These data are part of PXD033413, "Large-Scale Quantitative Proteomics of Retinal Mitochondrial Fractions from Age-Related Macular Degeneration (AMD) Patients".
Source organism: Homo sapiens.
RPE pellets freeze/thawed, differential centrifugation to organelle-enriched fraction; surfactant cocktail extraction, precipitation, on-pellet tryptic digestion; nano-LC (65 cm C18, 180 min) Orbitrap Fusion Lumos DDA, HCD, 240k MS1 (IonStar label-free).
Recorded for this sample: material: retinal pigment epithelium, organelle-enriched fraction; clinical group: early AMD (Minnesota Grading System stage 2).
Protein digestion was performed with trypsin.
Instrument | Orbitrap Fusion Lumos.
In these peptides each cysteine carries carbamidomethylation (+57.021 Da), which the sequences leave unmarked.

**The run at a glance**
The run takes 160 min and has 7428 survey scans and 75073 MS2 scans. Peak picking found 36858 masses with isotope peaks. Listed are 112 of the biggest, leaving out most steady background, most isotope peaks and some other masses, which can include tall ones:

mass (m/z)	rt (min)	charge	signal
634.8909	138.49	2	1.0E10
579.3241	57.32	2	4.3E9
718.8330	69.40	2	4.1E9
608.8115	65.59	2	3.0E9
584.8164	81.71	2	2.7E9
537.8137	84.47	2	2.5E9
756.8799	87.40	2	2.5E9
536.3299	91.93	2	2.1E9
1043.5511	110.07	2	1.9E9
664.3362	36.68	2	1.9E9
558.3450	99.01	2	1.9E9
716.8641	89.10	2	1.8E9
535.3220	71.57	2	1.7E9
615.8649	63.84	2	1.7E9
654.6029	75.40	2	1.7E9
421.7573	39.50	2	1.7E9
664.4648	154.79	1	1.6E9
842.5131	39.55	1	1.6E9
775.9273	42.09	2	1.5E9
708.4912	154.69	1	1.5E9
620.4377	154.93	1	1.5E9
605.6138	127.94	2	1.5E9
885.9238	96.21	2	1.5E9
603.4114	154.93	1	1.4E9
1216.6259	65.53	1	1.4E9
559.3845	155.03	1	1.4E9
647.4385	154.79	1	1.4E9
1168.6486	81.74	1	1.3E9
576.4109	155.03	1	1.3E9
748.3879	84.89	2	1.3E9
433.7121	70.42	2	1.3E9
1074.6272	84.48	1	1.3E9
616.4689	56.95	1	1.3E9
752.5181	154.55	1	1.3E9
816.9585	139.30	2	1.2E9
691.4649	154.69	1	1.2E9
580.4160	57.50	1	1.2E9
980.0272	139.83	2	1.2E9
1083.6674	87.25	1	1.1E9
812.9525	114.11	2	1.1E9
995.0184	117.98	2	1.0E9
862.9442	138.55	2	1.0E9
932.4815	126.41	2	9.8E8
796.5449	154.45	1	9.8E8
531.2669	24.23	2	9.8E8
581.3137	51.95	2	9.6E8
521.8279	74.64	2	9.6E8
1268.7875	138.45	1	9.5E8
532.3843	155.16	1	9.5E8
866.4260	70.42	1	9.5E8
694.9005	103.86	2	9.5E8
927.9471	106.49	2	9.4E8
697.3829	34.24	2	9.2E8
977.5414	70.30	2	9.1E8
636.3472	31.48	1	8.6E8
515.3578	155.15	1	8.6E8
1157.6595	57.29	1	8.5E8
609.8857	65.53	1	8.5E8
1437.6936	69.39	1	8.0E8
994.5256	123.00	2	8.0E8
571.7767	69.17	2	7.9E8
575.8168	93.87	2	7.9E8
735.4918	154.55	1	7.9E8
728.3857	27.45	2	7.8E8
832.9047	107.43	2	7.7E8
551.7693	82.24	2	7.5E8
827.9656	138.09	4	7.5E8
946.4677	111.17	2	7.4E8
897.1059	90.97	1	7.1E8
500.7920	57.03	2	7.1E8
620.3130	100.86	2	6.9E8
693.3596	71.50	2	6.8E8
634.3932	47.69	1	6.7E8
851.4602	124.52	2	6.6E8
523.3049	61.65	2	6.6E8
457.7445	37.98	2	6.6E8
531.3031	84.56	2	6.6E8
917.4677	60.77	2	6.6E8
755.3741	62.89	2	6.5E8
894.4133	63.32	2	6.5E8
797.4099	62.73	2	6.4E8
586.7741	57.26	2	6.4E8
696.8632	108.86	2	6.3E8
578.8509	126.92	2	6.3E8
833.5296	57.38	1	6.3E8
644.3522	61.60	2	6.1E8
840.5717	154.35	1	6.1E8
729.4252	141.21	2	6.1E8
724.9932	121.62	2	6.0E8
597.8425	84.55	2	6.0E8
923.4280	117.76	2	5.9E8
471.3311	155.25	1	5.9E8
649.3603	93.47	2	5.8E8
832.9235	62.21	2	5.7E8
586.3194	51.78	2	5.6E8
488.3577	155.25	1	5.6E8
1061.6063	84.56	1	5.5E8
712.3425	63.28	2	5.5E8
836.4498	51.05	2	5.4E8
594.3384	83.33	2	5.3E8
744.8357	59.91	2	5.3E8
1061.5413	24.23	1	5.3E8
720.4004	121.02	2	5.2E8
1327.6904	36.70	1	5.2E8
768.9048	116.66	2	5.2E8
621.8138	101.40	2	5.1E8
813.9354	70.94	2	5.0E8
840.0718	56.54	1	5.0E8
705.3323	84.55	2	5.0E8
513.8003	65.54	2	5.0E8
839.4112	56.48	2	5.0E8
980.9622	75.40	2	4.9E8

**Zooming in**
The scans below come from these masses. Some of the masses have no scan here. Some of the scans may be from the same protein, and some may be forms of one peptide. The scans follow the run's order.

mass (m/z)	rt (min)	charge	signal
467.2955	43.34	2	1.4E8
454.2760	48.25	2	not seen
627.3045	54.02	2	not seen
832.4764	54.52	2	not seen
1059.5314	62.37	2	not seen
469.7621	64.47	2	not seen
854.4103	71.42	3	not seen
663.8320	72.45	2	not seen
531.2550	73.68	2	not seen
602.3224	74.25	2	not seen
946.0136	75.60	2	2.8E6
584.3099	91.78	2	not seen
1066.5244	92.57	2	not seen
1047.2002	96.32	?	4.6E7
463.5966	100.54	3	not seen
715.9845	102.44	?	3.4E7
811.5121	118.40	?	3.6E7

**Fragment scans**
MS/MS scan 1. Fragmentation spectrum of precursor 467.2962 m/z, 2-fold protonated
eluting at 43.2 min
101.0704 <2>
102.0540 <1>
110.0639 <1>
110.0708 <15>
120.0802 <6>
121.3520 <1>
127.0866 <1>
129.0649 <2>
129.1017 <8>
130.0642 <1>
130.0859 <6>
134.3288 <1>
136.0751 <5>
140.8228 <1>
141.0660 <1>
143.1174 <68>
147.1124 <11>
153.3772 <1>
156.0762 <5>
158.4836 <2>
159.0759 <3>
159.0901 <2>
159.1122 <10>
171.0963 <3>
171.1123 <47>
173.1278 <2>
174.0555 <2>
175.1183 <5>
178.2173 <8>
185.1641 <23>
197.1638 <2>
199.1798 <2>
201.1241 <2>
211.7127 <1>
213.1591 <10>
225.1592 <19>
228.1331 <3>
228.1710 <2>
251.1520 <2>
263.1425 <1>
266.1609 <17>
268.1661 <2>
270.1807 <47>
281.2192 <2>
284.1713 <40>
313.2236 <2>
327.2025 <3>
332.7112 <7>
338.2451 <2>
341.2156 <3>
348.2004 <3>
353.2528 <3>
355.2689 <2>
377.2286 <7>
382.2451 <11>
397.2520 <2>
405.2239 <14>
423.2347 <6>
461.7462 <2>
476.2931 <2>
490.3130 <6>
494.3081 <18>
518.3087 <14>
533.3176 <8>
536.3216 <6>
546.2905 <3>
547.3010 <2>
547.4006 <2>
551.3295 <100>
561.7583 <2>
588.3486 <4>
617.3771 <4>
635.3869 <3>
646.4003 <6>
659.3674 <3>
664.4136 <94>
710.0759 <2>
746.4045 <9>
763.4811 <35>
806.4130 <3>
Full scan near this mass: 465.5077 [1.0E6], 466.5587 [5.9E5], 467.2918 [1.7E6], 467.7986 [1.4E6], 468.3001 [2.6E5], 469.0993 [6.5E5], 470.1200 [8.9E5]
Candidate: GLVLGPIHK [confident]
Source protein: Amino acid transporter heavy chain SLC3A2 (SLC3A2, P08195)
Ion assignments: y(5) 551.33, y(6) 664.41, a(2) 143.12, b(2) 171.11, b(3) 270.18, y(2) 284.17, y(7) 763.48, int. LV-CO 185.16, y(4) 494.31, y(2)-H2O 266.16, Imm-H 110.07, int. GPIH 405.22, y(7)^2+ 382.25, y(1) 147.11, int. LV 213.16, y(1)-H2O 129.10, y(6)^2+ 332.71, y(1)-NH3 130.09, int. PIH 348.20, int. IH 251.15, int. LGP 268.17, y(3) 397.25

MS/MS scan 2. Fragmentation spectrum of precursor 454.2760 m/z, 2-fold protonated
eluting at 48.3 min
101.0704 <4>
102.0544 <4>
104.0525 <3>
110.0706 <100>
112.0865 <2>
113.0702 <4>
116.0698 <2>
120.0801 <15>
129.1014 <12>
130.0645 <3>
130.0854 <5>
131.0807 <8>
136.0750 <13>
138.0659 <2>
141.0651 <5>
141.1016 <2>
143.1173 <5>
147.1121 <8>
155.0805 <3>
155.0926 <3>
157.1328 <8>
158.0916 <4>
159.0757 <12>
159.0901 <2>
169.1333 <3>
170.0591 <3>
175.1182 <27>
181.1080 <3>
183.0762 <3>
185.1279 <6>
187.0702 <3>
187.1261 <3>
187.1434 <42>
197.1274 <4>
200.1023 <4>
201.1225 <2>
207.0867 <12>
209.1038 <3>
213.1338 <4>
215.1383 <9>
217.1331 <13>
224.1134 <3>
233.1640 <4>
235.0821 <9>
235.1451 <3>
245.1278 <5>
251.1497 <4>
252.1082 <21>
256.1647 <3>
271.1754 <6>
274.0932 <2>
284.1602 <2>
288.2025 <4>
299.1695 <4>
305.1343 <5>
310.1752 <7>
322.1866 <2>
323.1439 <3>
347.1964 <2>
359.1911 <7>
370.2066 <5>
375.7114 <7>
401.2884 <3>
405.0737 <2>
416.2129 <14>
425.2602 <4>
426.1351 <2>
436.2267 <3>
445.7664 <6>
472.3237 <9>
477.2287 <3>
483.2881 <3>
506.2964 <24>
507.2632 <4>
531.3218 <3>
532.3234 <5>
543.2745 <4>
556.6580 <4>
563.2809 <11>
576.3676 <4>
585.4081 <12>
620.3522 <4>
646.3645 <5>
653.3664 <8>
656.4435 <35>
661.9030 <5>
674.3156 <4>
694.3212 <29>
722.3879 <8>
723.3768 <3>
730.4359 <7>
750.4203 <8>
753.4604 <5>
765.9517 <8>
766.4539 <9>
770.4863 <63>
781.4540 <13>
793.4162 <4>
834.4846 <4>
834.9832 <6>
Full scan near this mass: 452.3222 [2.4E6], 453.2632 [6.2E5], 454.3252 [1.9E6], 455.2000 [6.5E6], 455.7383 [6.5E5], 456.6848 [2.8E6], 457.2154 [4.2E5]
Candidate: HNALALIR [confident]
Source protein: Peroxisomal bifunctional enzyme (EHHADH, Q08426)
Ion assignments: Imm-H 110.07, y(7) 770.49, y(6) 656.44, y(1) 175.12, b(2) 252.11, y(5) 585.41, y(4) 472.32, b(2)-NH3 235.08, prec-NH3^2+ 445.77, y(2)-NH3 271.18, b(3)-H2O 305.13, int. NALA 370.21, y(7)-NH3 753.46, b(5)-H2O^2+ 245.13, y(1)-NH3 158.09, b(5) 507.26, y(2) 288.20, int. NAL 299.17, b(6) 620.35, b(3) 323.14, a(2) 224.11, int. ALA 256.16, y(3) 401.29, b(4) 436.23, Imm-R-NH3 112.09

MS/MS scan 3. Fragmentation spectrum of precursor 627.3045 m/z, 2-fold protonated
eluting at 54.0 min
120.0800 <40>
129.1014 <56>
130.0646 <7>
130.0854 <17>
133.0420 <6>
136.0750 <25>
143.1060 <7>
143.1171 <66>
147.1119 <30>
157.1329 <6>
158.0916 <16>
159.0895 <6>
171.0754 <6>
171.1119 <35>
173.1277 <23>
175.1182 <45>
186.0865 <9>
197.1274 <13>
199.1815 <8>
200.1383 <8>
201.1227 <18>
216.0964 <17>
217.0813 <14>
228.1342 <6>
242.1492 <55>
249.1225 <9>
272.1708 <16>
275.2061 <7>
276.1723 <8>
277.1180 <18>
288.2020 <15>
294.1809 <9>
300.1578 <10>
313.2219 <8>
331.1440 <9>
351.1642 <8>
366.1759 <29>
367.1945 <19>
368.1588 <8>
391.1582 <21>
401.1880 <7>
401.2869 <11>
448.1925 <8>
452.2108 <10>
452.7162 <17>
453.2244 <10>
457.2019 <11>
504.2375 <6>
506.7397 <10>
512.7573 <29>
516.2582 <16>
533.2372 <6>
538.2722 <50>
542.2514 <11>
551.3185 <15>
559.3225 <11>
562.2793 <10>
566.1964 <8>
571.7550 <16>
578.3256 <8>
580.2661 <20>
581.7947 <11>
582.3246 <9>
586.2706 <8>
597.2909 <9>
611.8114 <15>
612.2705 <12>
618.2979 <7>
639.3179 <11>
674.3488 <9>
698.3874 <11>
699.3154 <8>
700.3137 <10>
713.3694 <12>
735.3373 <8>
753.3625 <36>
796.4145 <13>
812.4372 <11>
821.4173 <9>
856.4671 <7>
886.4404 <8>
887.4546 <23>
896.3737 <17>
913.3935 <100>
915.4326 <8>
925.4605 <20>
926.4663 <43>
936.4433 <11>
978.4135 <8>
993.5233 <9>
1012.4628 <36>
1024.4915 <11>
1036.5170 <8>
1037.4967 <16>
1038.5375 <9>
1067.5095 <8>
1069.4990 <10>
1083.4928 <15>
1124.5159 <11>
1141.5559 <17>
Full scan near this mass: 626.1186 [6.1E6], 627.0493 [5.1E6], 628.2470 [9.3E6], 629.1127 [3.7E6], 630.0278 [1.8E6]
Candidate: GLAVCNTPHER [confident]
Source protein: NADH dehydrogenase [ubiquinone] 1 alpha subcomplex subunit 5 (NDUFA5, Q16718)
Ion assignments: y(7) 913.39, a(2) 143.12, b(3) 242.15, y(4) 538.27, y(1) 175.12, y(6) 753.36, y(8) 1012.46, b(2) 171.11, y(7)-NH3 896.37, y(1)-NH3 158.09, y(9) 1083.49, y(9)^2+ 542.25, y(5) 639.32, y(7)^2+ 457.20, y(8)^2+ 506.74, int. AVC 331.14, b(7)-NH3 699.32, y(7)-H2O^2+ 448.19, prec-H2O^2+ 618.30, Imm-C(cam) 133.04

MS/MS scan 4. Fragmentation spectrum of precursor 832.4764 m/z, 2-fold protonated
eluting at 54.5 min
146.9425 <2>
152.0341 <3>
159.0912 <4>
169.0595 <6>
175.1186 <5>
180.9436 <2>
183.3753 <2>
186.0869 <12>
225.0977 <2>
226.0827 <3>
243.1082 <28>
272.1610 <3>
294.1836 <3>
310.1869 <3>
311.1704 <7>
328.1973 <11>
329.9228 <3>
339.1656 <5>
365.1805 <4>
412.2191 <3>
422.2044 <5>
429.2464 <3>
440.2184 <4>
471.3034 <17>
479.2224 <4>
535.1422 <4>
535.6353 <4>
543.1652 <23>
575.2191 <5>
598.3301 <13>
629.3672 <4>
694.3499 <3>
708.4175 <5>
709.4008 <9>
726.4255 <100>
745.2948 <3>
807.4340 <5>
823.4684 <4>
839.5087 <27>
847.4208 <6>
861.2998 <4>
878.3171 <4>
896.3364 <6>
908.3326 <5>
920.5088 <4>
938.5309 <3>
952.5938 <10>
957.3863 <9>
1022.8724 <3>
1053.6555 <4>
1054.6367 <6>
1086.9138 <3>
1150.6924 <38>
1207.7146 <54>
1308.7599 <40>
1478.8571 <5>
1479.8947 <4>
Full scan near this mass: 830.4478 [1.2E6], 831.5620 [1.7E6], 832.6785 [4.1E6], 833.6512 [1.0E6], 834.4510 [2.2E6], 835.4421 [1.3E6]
Candidate: GQGLTGPTLLPGTPARK [confident]
Source protein: Peroxisomal bifunctional enzyme (EHHADH, Q08426)
Ion assignments: y(7) 726.43, y(12) 1207.71, y(13) 1308.76, y(11) 1150.69, b(3) 243.11, y(8) 839.51, y(4) 471.30, b(2) 186.09, y(9) 952.59, y(7)-NH3 709.40, b(2)-NH3 169.06, y(15) 1478.86, b(9)-H2O 807.43, b(4)-NH3 339.17, y(7)-H2O 708.42, y(6) 629.37, prec-H2O^2+ 823.47, b(5)-NH3 440.22, int. GLT 272.16, b(10) 938.53, b(8)-H2O 694.35, b(3)-NH3 226.08, b(3)-H2O 225.10

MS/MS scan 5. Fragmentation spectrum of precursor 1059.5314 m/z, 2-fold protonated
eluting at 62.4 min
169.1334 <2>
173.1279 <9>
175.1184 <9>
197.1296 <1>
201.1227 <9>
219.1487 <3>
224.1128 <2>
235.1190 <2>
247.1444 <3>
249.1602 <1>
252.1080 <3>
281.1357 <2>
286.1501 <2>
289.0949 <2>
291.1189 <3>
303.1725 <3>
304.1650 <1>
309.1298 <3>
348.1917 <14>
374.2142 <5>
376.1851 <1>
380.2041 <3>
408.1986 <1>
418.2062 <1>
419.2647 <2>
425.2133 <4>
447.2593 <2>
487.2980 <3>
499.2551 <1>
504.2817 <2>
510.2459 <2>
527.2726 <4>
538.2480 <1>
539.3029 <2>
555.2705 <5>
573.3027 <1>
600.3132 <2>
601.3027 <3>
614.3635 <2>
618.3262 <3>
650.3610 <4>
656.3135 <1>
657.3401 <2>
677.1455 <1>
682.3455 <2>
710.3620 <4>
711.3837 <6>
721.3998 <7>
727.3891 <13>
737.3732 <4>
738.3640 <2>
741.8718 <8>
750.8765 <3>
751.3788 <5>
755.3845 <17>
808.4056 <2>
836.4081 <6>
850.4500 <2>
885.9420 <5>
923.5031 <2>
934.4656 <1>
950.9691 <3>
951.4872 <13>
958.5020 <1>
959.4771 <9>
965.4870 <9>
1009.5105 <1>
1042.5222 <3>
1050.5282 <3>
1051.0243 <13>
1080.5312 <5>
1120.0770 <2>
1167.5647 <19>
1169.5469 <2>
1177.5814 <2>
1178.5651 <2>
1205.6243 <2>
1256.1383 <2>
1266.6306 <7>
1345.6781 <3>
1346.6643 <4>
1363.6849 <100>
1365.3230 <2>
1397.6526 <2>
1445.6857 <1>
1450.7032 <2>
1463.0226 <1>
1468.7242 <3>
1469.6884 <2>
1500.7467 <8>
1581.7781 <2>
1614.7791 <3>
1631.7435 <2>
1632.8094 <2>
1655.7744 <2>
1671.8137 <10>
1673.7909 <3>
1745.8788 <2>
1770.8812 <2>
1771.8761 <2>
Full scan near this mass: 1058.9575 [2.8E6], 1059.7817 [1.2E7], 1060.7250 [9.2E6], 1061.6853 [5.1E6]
Candidate: TVFVGNHPVSETEAYIAQR [confident]
Source protein: Phospholipid-transporting ATPase IG (ATP11C, Q8NB49)
Ion assignments: y(12) 1363.68, b(7) 755.38, b(3) 348.19, prec-NH3^2+ 1051.02, a(7) 727.39, y(15) 1671.81, b(2) 201.12, y(1) 175.12, y(17)^2+ 959.48, a(2) 173.13, y(13)-H2O^2+ 741.87, y(13) 1500.75, y(6) 721.40, y(11) 1266.63, y(15)^2+ 836.41, y(3) 374.21, y(16)^2+ 885.94, y(13)^2+ 13C 751.38, y(9) 1080.53, b(7)-H2O 737.37, y(12)-NH3 1346.66, y(5) 650.36, y(14) 1614.78, y(17)-NH3^2+ 950.97, prec-H2O^2+ 1050.53, y(13)^2+ 750.88, y(12)-H2O 1345.68, int. VF 247.14, int. GNH 309.13, int. NH 252.11, b(6) 618.33, b(6)-NH3 601.30, y(4) 487.30, int. VF-CO 219.15, b(7)-NH3 738.36, y(7) 850.45, b(4) 447.26, int. NH-CO 224.11, b(5) 504.28, y(12)^2+ 682.35, y(16) 13C 1771.88, int. HP 235.12, b(6)-H2O 600.31, int. PV-CO 169.13, y(2)-NH3 286.15, y(16) 1770.88, b(14)-H2O 1450.70, a(4) 419.26, int. FVG 304.17, int. PV 197.13, int. VGNH 408.20, int. FVGN 418.21

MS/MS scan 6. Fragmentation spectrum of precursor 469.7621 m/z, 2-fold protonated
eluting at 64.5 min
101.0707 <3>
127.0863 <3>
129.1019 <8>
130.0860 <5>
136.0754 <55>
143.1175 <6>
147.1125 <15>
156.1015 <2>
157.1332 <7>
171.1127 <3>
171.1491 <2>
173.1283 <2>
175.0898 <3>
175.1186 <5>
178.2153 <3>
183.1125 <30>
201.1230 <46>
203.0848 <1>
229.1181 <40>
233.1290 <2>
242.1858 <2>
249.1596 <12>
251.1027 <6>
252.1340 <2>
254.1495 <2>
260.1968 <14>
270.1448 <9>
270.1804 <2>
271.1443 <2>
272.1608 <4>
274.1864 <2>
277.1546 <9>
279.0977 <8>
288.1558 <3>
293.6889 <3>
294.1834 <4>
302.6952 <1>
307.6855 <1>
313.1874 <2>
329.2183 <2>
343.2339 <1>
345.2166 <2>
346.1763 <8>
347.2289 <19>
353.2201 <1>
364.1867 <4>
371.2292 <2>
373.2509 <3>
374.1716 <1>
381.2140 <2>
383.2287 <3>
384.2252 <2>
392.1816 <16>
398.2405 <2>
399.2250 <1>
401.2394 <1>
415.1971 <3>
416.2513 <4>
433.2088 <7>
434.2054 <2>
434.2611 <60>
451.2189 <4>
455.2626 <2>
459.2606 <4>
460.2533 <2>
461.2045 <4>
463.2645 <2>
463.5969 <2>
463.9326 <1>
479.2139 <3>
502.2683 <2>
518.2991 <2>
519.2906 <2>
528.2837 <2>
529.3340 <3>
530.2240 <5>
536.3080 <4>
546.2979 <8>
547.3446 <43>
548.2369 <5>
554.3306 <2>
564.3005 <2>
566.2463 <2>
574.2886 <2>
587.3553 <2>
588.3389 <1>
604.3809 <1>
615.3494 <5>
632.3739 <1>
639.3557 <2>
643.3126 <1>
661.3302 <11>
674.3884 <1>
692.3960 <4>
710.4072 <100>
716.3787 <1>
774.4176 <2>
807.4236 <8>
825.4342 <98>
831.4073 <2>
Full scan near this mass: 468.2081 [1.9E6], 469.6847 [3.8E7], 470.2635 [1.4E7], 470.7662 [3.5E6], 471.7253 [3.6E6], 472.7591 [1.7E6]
Candidate: LDYLSSLK [confident]
Source protein: Amino acid transporter heavy chain SLC3A2 (SLC3A2, P08195)
Ion assignments: y(6) 710.41, y(7) 825.43, y(4) 434.26, Imm-Y 136.08, a(2) 201.12, y(5) 547.34, b(2) 229.12, y(3) 347.23, b(3) 392.18, y(1) 147.11, y(2) 260.20, int. YL-CO 249.16, int. LSS-H2O 270.14, int. YL 277.15, y(7)-H2O 807.42, y(1)-H2O 129.10, int. DY 279.10, int. DY-CO 251.10, y(1)-NH3 130.09, int. YLSS 451.22, y(6)-H2O 692.40, a(3) 364.19, y(4)-H2O 416.25, int. LSS 288.16, y(5)-H2O 529.33, int. DYLS 479.21, y(2)-H2O 242.19, y(3)-H2O 329.22, b(5)-H2O 574.29, int. LSSL 401.24, b(3)-H2O 374.17

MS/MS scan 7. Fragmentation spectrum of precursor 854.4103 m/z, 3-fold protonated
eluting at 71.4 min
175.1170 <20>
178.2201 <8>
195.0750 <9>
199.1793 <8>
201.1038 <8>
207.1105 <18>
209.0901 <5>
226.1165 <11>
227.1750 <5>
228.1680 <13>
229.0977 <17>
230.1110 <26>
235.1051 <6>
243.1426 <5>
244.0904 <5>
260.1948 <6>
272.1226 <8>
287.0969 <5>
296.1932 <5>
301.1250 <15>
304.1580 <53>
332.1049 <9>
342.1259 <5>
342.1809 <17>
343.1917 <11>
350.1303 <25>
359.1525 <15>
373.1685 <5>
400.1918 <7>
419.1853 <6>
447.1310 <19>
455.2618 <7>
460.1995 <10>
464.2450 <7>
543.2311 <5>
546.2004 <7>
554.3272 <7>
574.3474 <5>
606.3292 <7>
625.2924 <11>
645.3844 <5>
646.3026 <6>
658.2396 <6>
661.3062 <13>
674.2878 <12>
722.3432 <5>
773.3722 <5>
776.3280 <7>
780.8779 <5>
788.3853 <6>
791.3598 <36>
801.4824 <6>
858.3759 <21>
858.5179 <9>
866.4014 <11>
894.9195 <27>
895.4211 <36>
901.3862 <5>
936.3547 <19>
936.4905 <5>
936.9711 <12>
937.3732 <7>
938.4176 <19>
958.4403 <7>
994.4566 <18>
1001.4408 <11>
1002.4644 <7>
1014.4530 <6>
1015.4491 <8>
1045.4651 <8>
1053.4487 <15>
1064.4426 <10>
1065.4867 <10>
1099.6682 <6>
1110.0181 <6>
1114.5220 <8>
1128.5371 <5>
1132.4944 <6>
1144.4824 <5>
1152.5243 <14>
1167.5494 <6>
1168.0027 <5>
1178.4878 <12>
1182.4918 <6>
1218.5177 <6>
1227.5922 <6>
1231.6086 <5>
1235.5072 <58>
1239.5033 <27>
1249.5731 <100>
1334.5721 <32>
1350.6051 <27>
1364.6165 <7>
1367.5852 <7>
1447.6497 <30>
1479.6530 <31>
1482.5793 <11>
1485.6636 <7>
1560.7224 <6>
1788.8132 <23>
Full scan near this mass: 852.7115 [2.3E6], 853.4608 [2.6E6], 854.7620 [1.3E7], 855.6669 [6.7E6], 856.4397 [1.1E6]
Candidate: VKDTDDVPMILVGNKCDLEDER [confident]
Source protein: Ras-related protein Rap-1b (RAP1B, P61224) (or a close relative)
Ion assignments: y(10) 1235.51, y(2) 304.16, y(15)^2+ 13C 895.42, y(11) 1334.57, y(12) 1447.65, y(15)^2+ 894.92, y(15) 1788.81, y(1) 175.12, y(7) 936.35, y(5) 661.31, b(2) 228.17, y(9) 1178.49, b(6) 674.29, b(3) 343.19, b(9) 1001.44, y(8) 1064.44, b(10) 1114.52, y(6) 776.33, y(10)-NH3 1218.52, y(13) 1560.72, y(19)^2+ 1110.02, b(11) 1227.59, y(20)^2+ 1167.55, y(3) 419.19, b(7) 773.37, y(13)^2+ 780.88
Probable co-eluting peptide: TQETPSAQMEGFLNR (2+, m/z 854.90): b(2) 230.11, b(3) 359.15, b(4) 460.20, y(5) 606.33, y(7) 866.40, y(10) 1152.52

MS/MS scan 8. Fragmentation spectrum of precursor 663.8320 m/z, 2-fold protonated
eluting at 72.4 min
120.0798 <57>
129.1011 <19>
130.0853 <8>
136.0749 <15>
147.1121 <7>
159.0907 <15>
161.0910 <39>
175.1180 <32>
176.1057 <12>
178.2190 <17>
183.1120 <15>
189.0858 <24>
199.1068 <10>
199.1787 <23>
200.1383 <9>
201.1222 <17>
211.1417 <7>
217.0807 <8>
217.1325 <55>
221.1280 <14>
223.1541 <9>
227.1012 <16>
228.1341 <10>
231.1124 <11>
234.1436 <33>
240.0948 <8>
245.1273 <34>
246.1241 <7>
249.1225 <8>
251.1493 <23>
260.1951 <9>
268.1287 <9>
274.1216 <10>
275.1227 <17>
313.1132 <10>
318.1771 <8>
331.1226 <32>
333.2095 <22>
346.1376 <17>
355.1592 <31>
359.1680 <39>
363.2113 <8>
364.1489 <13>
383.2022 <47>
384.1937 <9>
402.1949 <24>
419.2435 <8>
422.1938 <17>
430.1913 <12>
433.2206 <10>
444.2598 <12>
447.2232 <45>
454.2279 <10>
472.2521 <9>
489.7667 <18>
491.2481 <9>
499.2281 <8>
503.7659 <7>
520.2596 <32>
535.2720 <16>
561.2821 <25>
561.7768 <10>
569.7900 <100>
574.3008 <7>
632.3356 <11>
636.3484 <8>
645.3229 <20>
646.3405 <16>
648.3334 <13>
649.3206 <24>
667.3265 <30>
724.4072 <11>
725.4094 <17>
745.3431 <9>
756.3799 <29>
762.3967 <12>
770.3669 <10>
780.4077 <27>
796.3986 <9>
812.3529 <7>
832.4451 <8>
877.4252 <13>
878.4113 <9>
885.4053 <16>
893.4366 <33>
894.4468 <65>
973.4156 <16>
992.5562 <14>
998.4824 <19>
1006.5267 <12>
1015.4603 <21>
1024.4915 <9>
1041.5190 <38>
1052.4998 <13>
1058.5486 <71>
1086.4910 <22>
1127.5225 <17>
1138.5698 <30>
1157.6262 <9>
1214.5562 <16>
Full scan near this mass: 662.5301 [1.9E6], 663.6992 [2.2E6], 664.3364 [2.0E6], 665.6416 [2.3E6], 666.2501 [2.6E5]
Candidate: no reliable match

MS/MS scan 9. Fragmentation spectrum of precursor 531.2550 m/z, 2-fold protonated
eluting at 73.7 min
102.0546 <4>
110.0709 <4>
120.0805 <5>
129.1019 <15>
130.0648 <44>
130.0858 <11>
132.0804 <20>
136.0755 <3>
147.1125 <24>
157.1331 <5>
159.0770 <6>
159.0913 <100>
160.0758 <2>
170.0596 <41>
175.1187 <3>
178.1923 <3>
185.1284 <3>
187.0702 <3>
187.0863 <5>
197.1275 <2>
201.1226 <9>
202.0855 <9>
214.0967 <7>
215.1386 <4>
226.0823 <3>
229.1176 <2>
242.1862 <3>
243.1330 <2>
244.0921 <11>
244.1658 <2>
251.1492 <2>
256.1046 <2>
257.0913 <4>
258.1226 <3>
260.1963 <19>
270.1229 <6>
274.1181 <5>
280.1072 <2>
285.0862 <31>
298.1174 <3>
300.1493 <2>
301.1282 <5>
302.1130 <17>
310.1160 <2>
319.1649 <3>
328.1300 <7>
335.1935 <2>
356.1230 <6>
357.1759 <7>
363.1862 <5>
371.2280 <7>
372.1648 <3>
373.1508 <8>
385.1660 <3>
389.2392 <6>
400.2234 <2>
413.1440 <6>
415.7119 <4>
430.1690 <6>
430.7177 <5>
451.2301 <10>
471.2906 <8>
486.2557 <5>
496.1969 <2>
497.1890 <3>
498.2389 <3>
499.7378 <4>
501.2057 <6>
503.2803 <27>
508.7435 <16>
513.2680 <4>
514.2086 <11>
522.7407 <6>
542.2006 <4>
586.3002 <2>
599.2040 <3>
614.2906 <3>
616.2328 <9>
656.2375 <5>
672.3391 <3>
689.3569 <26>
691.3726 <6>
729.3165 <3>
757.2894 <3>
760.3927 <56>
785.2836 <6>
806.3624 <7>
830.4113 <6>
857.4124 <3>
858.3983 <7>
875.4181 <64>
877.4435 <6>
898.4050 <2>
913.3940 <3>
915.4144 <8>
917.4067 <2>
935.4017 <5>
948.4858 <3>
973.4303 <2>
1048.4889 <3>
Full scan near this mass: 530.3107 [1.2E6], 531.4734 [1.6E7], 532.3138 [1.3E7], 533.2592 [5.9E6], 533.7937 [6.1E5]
Candidate: WDAWNELK [confident]
Source protein: Acyl-CoA-binding protein (DBI, P07108)
Ion assignments: Imm-W 159.09, y(7) 875.42, y(6) 760.39, y(4) 503.28, y(5) 689.36, y(1) 147.11, y(2) 260.20, b(2) 302.11, y(1)-H2O 129.10, y(1)-NH3 130.09, int. NE 244.09, b(3) 373.15, int. NEL 357.18, y(3)-H2O 371.23, y(7)-NH3 858.40, int. DA-CO 159.08, int. WNE 430.17, int. AWNE 501.21, b(6)-NH3 785.28, y(3) 389.24, prec-NH3^2+ 522.74, a(2) 274.12, y(4)-NH3 486.26, b(5)-NH3 656.24, int. WN 301.13, int. EL-CO 215.14, Imm-E 102.05, int. NE-H2O 226.08, y(7)-H2O 857.41, int. AWN 372.16, int. AW 258.12, y(2)-H2O 242.19, int. DA 187.07, y(5)-NH3 672.34, int. EL 243.13

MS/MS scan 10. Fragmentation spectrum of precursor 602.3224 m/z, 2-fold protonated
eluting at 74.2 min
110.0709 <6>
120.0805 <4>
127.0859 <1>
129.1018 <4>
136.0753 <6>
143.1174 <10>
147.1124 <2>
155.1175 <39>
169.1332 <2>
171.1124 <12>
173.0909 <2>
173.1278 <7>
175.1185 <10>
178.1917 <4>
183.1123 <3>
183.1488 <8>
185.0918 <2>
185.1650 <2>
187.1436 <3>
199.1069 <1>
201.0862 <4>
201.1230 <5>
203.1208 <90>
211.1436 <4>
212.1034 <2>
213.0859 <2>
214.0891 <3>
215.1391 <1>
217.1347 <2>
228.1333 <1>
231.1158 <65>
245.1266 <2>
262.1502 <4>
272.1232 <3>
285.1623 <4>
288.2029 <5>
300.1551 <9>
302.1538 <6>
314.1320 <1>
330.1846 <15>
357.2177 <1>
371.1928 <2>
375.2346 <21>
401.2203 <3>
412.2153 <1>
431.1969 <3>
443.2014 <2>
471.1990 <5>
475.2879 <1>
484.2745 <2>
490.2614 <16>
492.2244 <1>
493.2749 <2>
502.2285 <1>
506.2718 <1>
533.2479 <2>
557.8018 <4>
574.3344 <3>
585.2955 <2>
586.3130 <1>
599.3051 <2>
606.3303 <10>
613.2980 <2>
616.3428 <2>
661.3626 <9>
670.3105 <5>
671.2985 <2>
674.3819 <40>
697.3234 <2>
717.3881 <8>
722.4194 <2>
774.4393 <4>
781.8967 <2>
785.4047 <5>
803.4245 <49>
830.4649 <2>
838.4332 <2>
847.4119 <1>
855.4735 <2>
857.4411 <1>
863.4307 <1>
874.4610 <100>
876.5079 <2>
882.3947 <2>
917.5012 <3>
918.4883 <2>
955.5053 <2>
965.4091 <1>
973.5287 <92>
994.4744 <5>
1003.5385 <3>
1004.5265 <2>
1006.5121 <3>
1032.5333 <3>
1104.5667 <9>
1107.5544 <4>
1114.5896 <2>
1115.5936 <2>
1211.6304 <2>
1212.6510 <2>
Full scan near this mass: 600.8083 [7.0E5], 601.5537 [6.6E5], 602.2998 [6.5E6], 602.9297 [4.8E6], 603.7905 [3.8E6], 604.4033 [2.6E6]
Candidate: VMVAEALDISR [confident]
Source protein: Succinate--CoA ligase [GDP-forming] subunit beta, mitochondrial (SUCLG2, Q96I99)
Ion assignments: y(8) 874.46, y(9) 973.53, a(2) 203.12, b(2) 231.12, y(7) 803.42, y(6) 674.38, y(3) 375.23, y(4) 490.26, b(3) 330.18, int. VA 171.11, y(1) 175.12, int. VA-CO 143.12, y(10) 1104.57, int. VAE 300.16, int. IS-CO 173.13, int. MVA 302.15, int. IS 201.12, y(2) 262.15, int. AE 201.09, int. AEA 272.12, int. MVAE 431.20, b(4) 401.22, int. IS-H2O 183.11, int. VAEA 371.19, int. AE-CO 173.09, y(2)-NH3 245.13, y(8)-NH3 857.44, y(5)-NH3 586.31

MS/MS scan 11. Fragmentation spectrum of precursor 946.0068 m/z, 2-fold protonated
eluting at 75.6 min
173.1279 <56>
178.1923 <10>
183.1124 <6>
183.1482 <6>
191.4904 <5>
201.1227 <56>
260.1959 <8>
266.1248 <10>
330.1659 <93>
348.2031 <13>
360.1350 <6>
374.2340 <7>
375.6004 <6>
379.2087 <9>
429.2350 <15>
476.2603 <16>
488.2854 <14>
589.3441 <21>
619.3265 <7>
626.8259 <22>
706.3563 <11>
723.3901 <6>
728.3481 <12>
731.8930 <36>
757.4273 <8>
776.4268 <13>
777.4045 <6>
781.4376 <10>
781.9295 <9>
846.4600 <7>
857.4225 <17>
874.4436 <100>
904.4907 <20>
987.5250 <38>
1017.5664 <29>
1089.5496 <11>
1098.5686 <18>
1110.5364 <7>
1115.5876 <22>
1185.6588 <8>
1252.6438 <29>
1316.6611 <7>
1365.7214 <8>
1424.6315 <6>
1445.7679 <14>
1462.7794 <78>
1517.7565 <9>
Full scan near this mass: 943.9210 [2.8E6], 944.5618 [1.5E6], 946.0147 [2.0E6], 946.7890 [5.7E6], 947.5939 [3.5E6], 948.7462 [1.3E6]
Candidate: TVEVPIHQLPASMNNLK [confident]
Source protein: Transmembrane protein with metallophosphoesterase domain (TMPPE, Q6ZT21)
Ion assignments: y(8) 874.44, b(3) 330.17, y(13) 1462.78, b(2) 201.12, a(2) 173.13, y(9) 987.53, y(13)^2+ 731.89, y(11) 1252.64, b(9) 1017.57, y(10) 1115.59, y(11)^2+ 626.83, int. PIHQL 589.34, b(8) 904.49, y(10)-NH3 1098.57, y(8)-NH3 857.42, int. PIHQ 476.26, b(4) 429.24, y(13)-NH3 1445.77, y(4) 488.29, int. PIH 348.20, b(7) 776.43, y(6) 706.36, y(14)^2+ 781.44, int. HQ 266.12, b(14) 1517.76, int. IHQ 379.21, y(2) 260.20, y(12) 1365.72, b(11) 1185.66, y(5) 619.33, y(3) 374.23, y(13)-NH3^2+ 723.39, int. MNN 360.14, b(2)-H2O 183.11

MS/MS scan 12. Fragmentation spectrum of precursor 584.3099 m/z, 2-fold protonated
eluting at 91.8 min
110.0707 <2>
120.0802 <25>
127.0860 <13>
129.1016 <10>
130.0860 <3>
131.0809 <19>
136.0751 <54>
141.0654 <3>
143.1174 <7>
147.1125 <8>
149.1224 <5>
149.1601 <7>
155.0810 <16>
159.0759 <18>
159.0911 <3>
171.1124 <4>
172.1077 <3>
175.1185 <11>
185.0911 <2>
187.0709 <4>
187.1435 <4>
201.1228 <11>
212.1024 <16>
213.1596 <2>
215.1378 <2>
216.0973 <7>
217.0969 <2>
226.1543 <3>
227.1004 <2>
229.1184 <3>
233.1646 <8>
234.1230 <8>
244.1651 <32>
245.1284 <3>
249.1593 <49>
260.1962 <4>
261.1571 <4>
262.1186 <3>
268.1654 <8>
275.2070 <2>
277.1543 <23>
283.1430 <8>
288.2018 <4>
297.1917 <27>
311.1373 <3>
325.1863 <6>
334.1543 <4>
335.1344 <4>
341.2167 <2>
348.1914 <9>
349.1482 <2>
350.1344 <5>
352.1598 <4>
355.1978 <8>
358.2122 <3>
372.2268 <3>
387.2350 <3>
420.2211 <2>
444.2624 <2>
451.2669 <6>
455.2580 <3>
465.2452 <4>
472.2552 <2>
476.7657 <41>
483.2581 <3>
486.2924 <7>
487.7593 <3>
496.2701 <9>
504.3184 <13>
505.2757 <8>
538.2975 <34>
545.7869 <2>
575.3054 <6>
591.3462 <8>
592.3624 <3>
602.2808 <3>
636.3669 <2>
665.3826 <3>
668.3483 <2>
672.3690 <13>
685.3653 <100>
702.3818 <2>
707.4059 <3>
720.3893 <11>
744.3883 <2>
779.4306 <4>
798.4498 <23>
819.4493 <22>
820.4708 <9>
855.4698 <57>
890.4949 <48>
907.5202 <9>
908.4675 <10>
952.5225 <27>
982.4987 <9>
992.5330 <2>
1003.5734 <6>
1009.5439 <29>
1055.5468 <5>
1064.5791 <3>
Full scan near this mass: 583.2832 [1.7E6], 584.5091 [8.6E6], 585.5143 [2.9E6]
Candidate: SAGPGLFSYIR [confident]
Source protein: Amino acid transporter heavy chain SLC3A2 (SLC3A2, P08195)
Ion assignments: y(5) 685.37, y(7) 855.47, Imm-Y 136.08, int. YI-CO 249.16, y(8)^2+ 476.77, y(4) 538.30, y(9) 1009.54, y(8) 952.52, Imm-F 120.08, y(6) 798.45, int. YI 277.15, a(2) 131.08, b(2) 159.08, int. GP 155.08, int. GPG 212.10, int. GP-CO 127.09, y(1) 175.12, int. LFS 348.19, y(9)-H2O^2+ 496.27, int. PGL 268.17, int. LF-CO 233.16, y(9)^2+ 505.28, b(3) 216.10, int. GL-CO 143.12, prec-H2O^2+ 575.31, int. GPGL 325.19, y(3) 451.27, b(6)-H2O 465.25, int. LF 261.16, y(2) 288.20, b(5)-H2O 352.16, int. GL 171.11, b(2)-H2O 141.07, a(6) 455.26, b(6) 483.26

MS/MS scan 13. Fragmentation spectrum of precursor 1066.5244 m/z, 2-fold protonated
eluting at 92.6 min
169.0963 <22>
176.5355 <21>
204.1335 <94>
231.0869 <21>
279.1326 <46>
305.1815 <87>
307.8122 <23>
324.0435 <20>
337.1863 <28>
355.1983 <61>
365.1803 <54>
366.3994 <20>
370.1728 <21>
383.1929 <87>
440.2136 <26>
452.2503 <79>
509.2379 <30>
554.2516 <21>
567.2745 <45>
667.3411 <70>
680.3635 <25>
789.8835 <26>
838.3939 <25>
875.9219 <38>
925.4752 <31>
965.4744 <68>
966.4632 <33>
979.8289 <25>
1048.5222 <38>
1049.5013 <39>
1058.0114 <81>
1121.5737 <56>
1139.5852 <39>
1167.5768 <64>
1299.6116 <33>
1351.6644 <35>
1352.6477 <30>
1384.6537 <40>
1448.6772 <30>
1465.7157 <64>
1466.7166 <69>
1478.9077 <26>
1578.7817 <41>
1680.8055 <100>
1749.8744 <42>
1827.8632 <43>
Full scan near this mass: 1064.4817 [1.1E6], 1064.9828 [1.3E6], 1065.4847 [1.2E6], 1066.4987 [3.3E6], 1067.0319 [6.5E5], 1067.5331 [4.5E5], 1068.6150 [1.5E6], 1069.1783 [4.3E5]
Candidate: QAT(-18.01)VGDINTERPGMLDFTGK [possible] or QATVGD(-18.01)INTERPGMLDFTGK [unlikely]
Source protein: Acyl-CoA-binding protein (DBI, P07108)
Ion assignments (first sequence): b(16) 1680.81, y(2) 204.13, y(3) 305.18, prec-NH3^2+ 1058.01, y(4) 452.25, b(7) 667.34, y(13) 13C 1466.72, y(9) 965.47, y(13) 1465.72, b(11) 1167.58, y(10) 1121.57, b(4)-NH3 365.18, y(5) 567.27, b(17) 1827.86, y(14) 1578.78, a(11) 1139.59, y(16)^2+ 875.92, y(12) 1351.66, y(13)-NH3 1448.68, y(6) 680.36, b(6) 554.25

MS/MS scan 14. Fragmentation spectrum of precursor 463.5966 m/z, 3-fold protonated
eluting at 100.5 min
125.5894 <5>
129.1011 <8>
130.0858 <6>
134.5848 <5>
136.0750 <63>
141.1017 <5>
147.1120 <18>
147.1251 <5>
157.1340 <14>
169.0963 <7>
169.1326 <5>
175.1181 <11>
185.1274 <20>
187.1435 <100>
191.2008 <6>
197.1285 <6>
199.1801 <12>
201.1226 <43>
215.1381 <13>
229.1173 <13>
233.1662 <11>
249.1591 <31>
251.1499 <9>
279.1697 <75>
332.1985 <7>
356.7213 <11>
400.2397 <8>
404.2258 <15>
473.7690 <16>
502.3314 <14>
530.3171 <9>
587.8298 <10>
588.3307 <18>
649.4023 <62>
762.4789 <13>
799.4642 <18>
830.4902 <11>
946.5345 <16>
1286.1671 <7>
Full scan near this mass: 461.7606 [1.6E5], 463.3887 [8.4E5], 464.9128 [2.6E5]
Candidate: TLDIFSHITTLK [confident]
Source protein: PH domain leucine-rich repeat-containing protein phosphatase 2 (PHLPP2, Q6ZVD8)
Ion assignments: a(2) 187.14, y(1) 147.11, y(7) 799.46, y(8)^2+ 473.77, y(8) 946.53, b(2) 215.14, y(6)^2+ 356.72, y(10)^2+ 587.83, y(9)^2+ 530.32, y(1)-H2O 129.10, y(7)^2+ 400.24, y(1)-NH3 130.09, b(2)-H2O 197.13

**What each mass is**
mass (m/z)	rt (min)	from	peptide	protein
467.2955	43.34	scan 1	GLVLGPIHK	SLC3A2
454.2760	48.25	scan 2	HNALALIR	EHHADH
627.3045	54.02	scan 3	GLAVCNTPHER	NDUFA5
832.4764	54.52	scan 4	GQGLTGPTLLPGTPARK	EHHADH
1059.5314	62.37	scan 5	TVFVGNHPVSETEAYIAQR	ATP11C
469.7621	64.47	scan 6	LDYLSSLK	SLC3A2
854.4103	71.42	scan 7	VKDTDDVPMILVGNKCDLEDER	RAP1B (or a close relative)
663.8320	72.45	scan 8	unknown	-
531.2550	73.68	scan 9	WDAWNELK	DBI
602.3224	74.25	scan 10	VMVAEALDISR	SUCLG2
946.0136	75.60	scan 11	TVEVPIHQLPASMNNLK	TMPPE
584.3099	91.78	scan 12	SAGPGLFSYIR	SLC3A2
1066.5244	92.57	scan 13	QAT(-18.01)VGDINTERPGMLDFTGK (site uncertain)	DBI
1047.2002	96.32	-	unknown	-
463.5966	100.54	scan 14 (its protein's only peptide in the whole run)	TLDIFSHITTLK	PHLPP2 (rests on one peptide)
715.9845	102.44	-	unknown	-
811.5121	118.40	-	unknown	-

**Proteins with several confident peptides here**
- Scans 1, 6 and 12: 3 peptides of Amino acid transporter heavy chain SLC3A2 (SLC3A2, P08195). These scans cover residues 248-255, 258-266 and 545-555 of its 630 residues.
- Scans 2 and 4: 2 peptides of Peroxisomal bifunctional enzyme (EHHADH, Q08426). These scans cover residues 8-15 and 536-552 of its 723 residues.
- Scans 9 and 13: 2 peptides of Acyl-CoA-binding protein (DBI, P07108). These scans cover residues 34-53 and 56-63 of its 87 residues.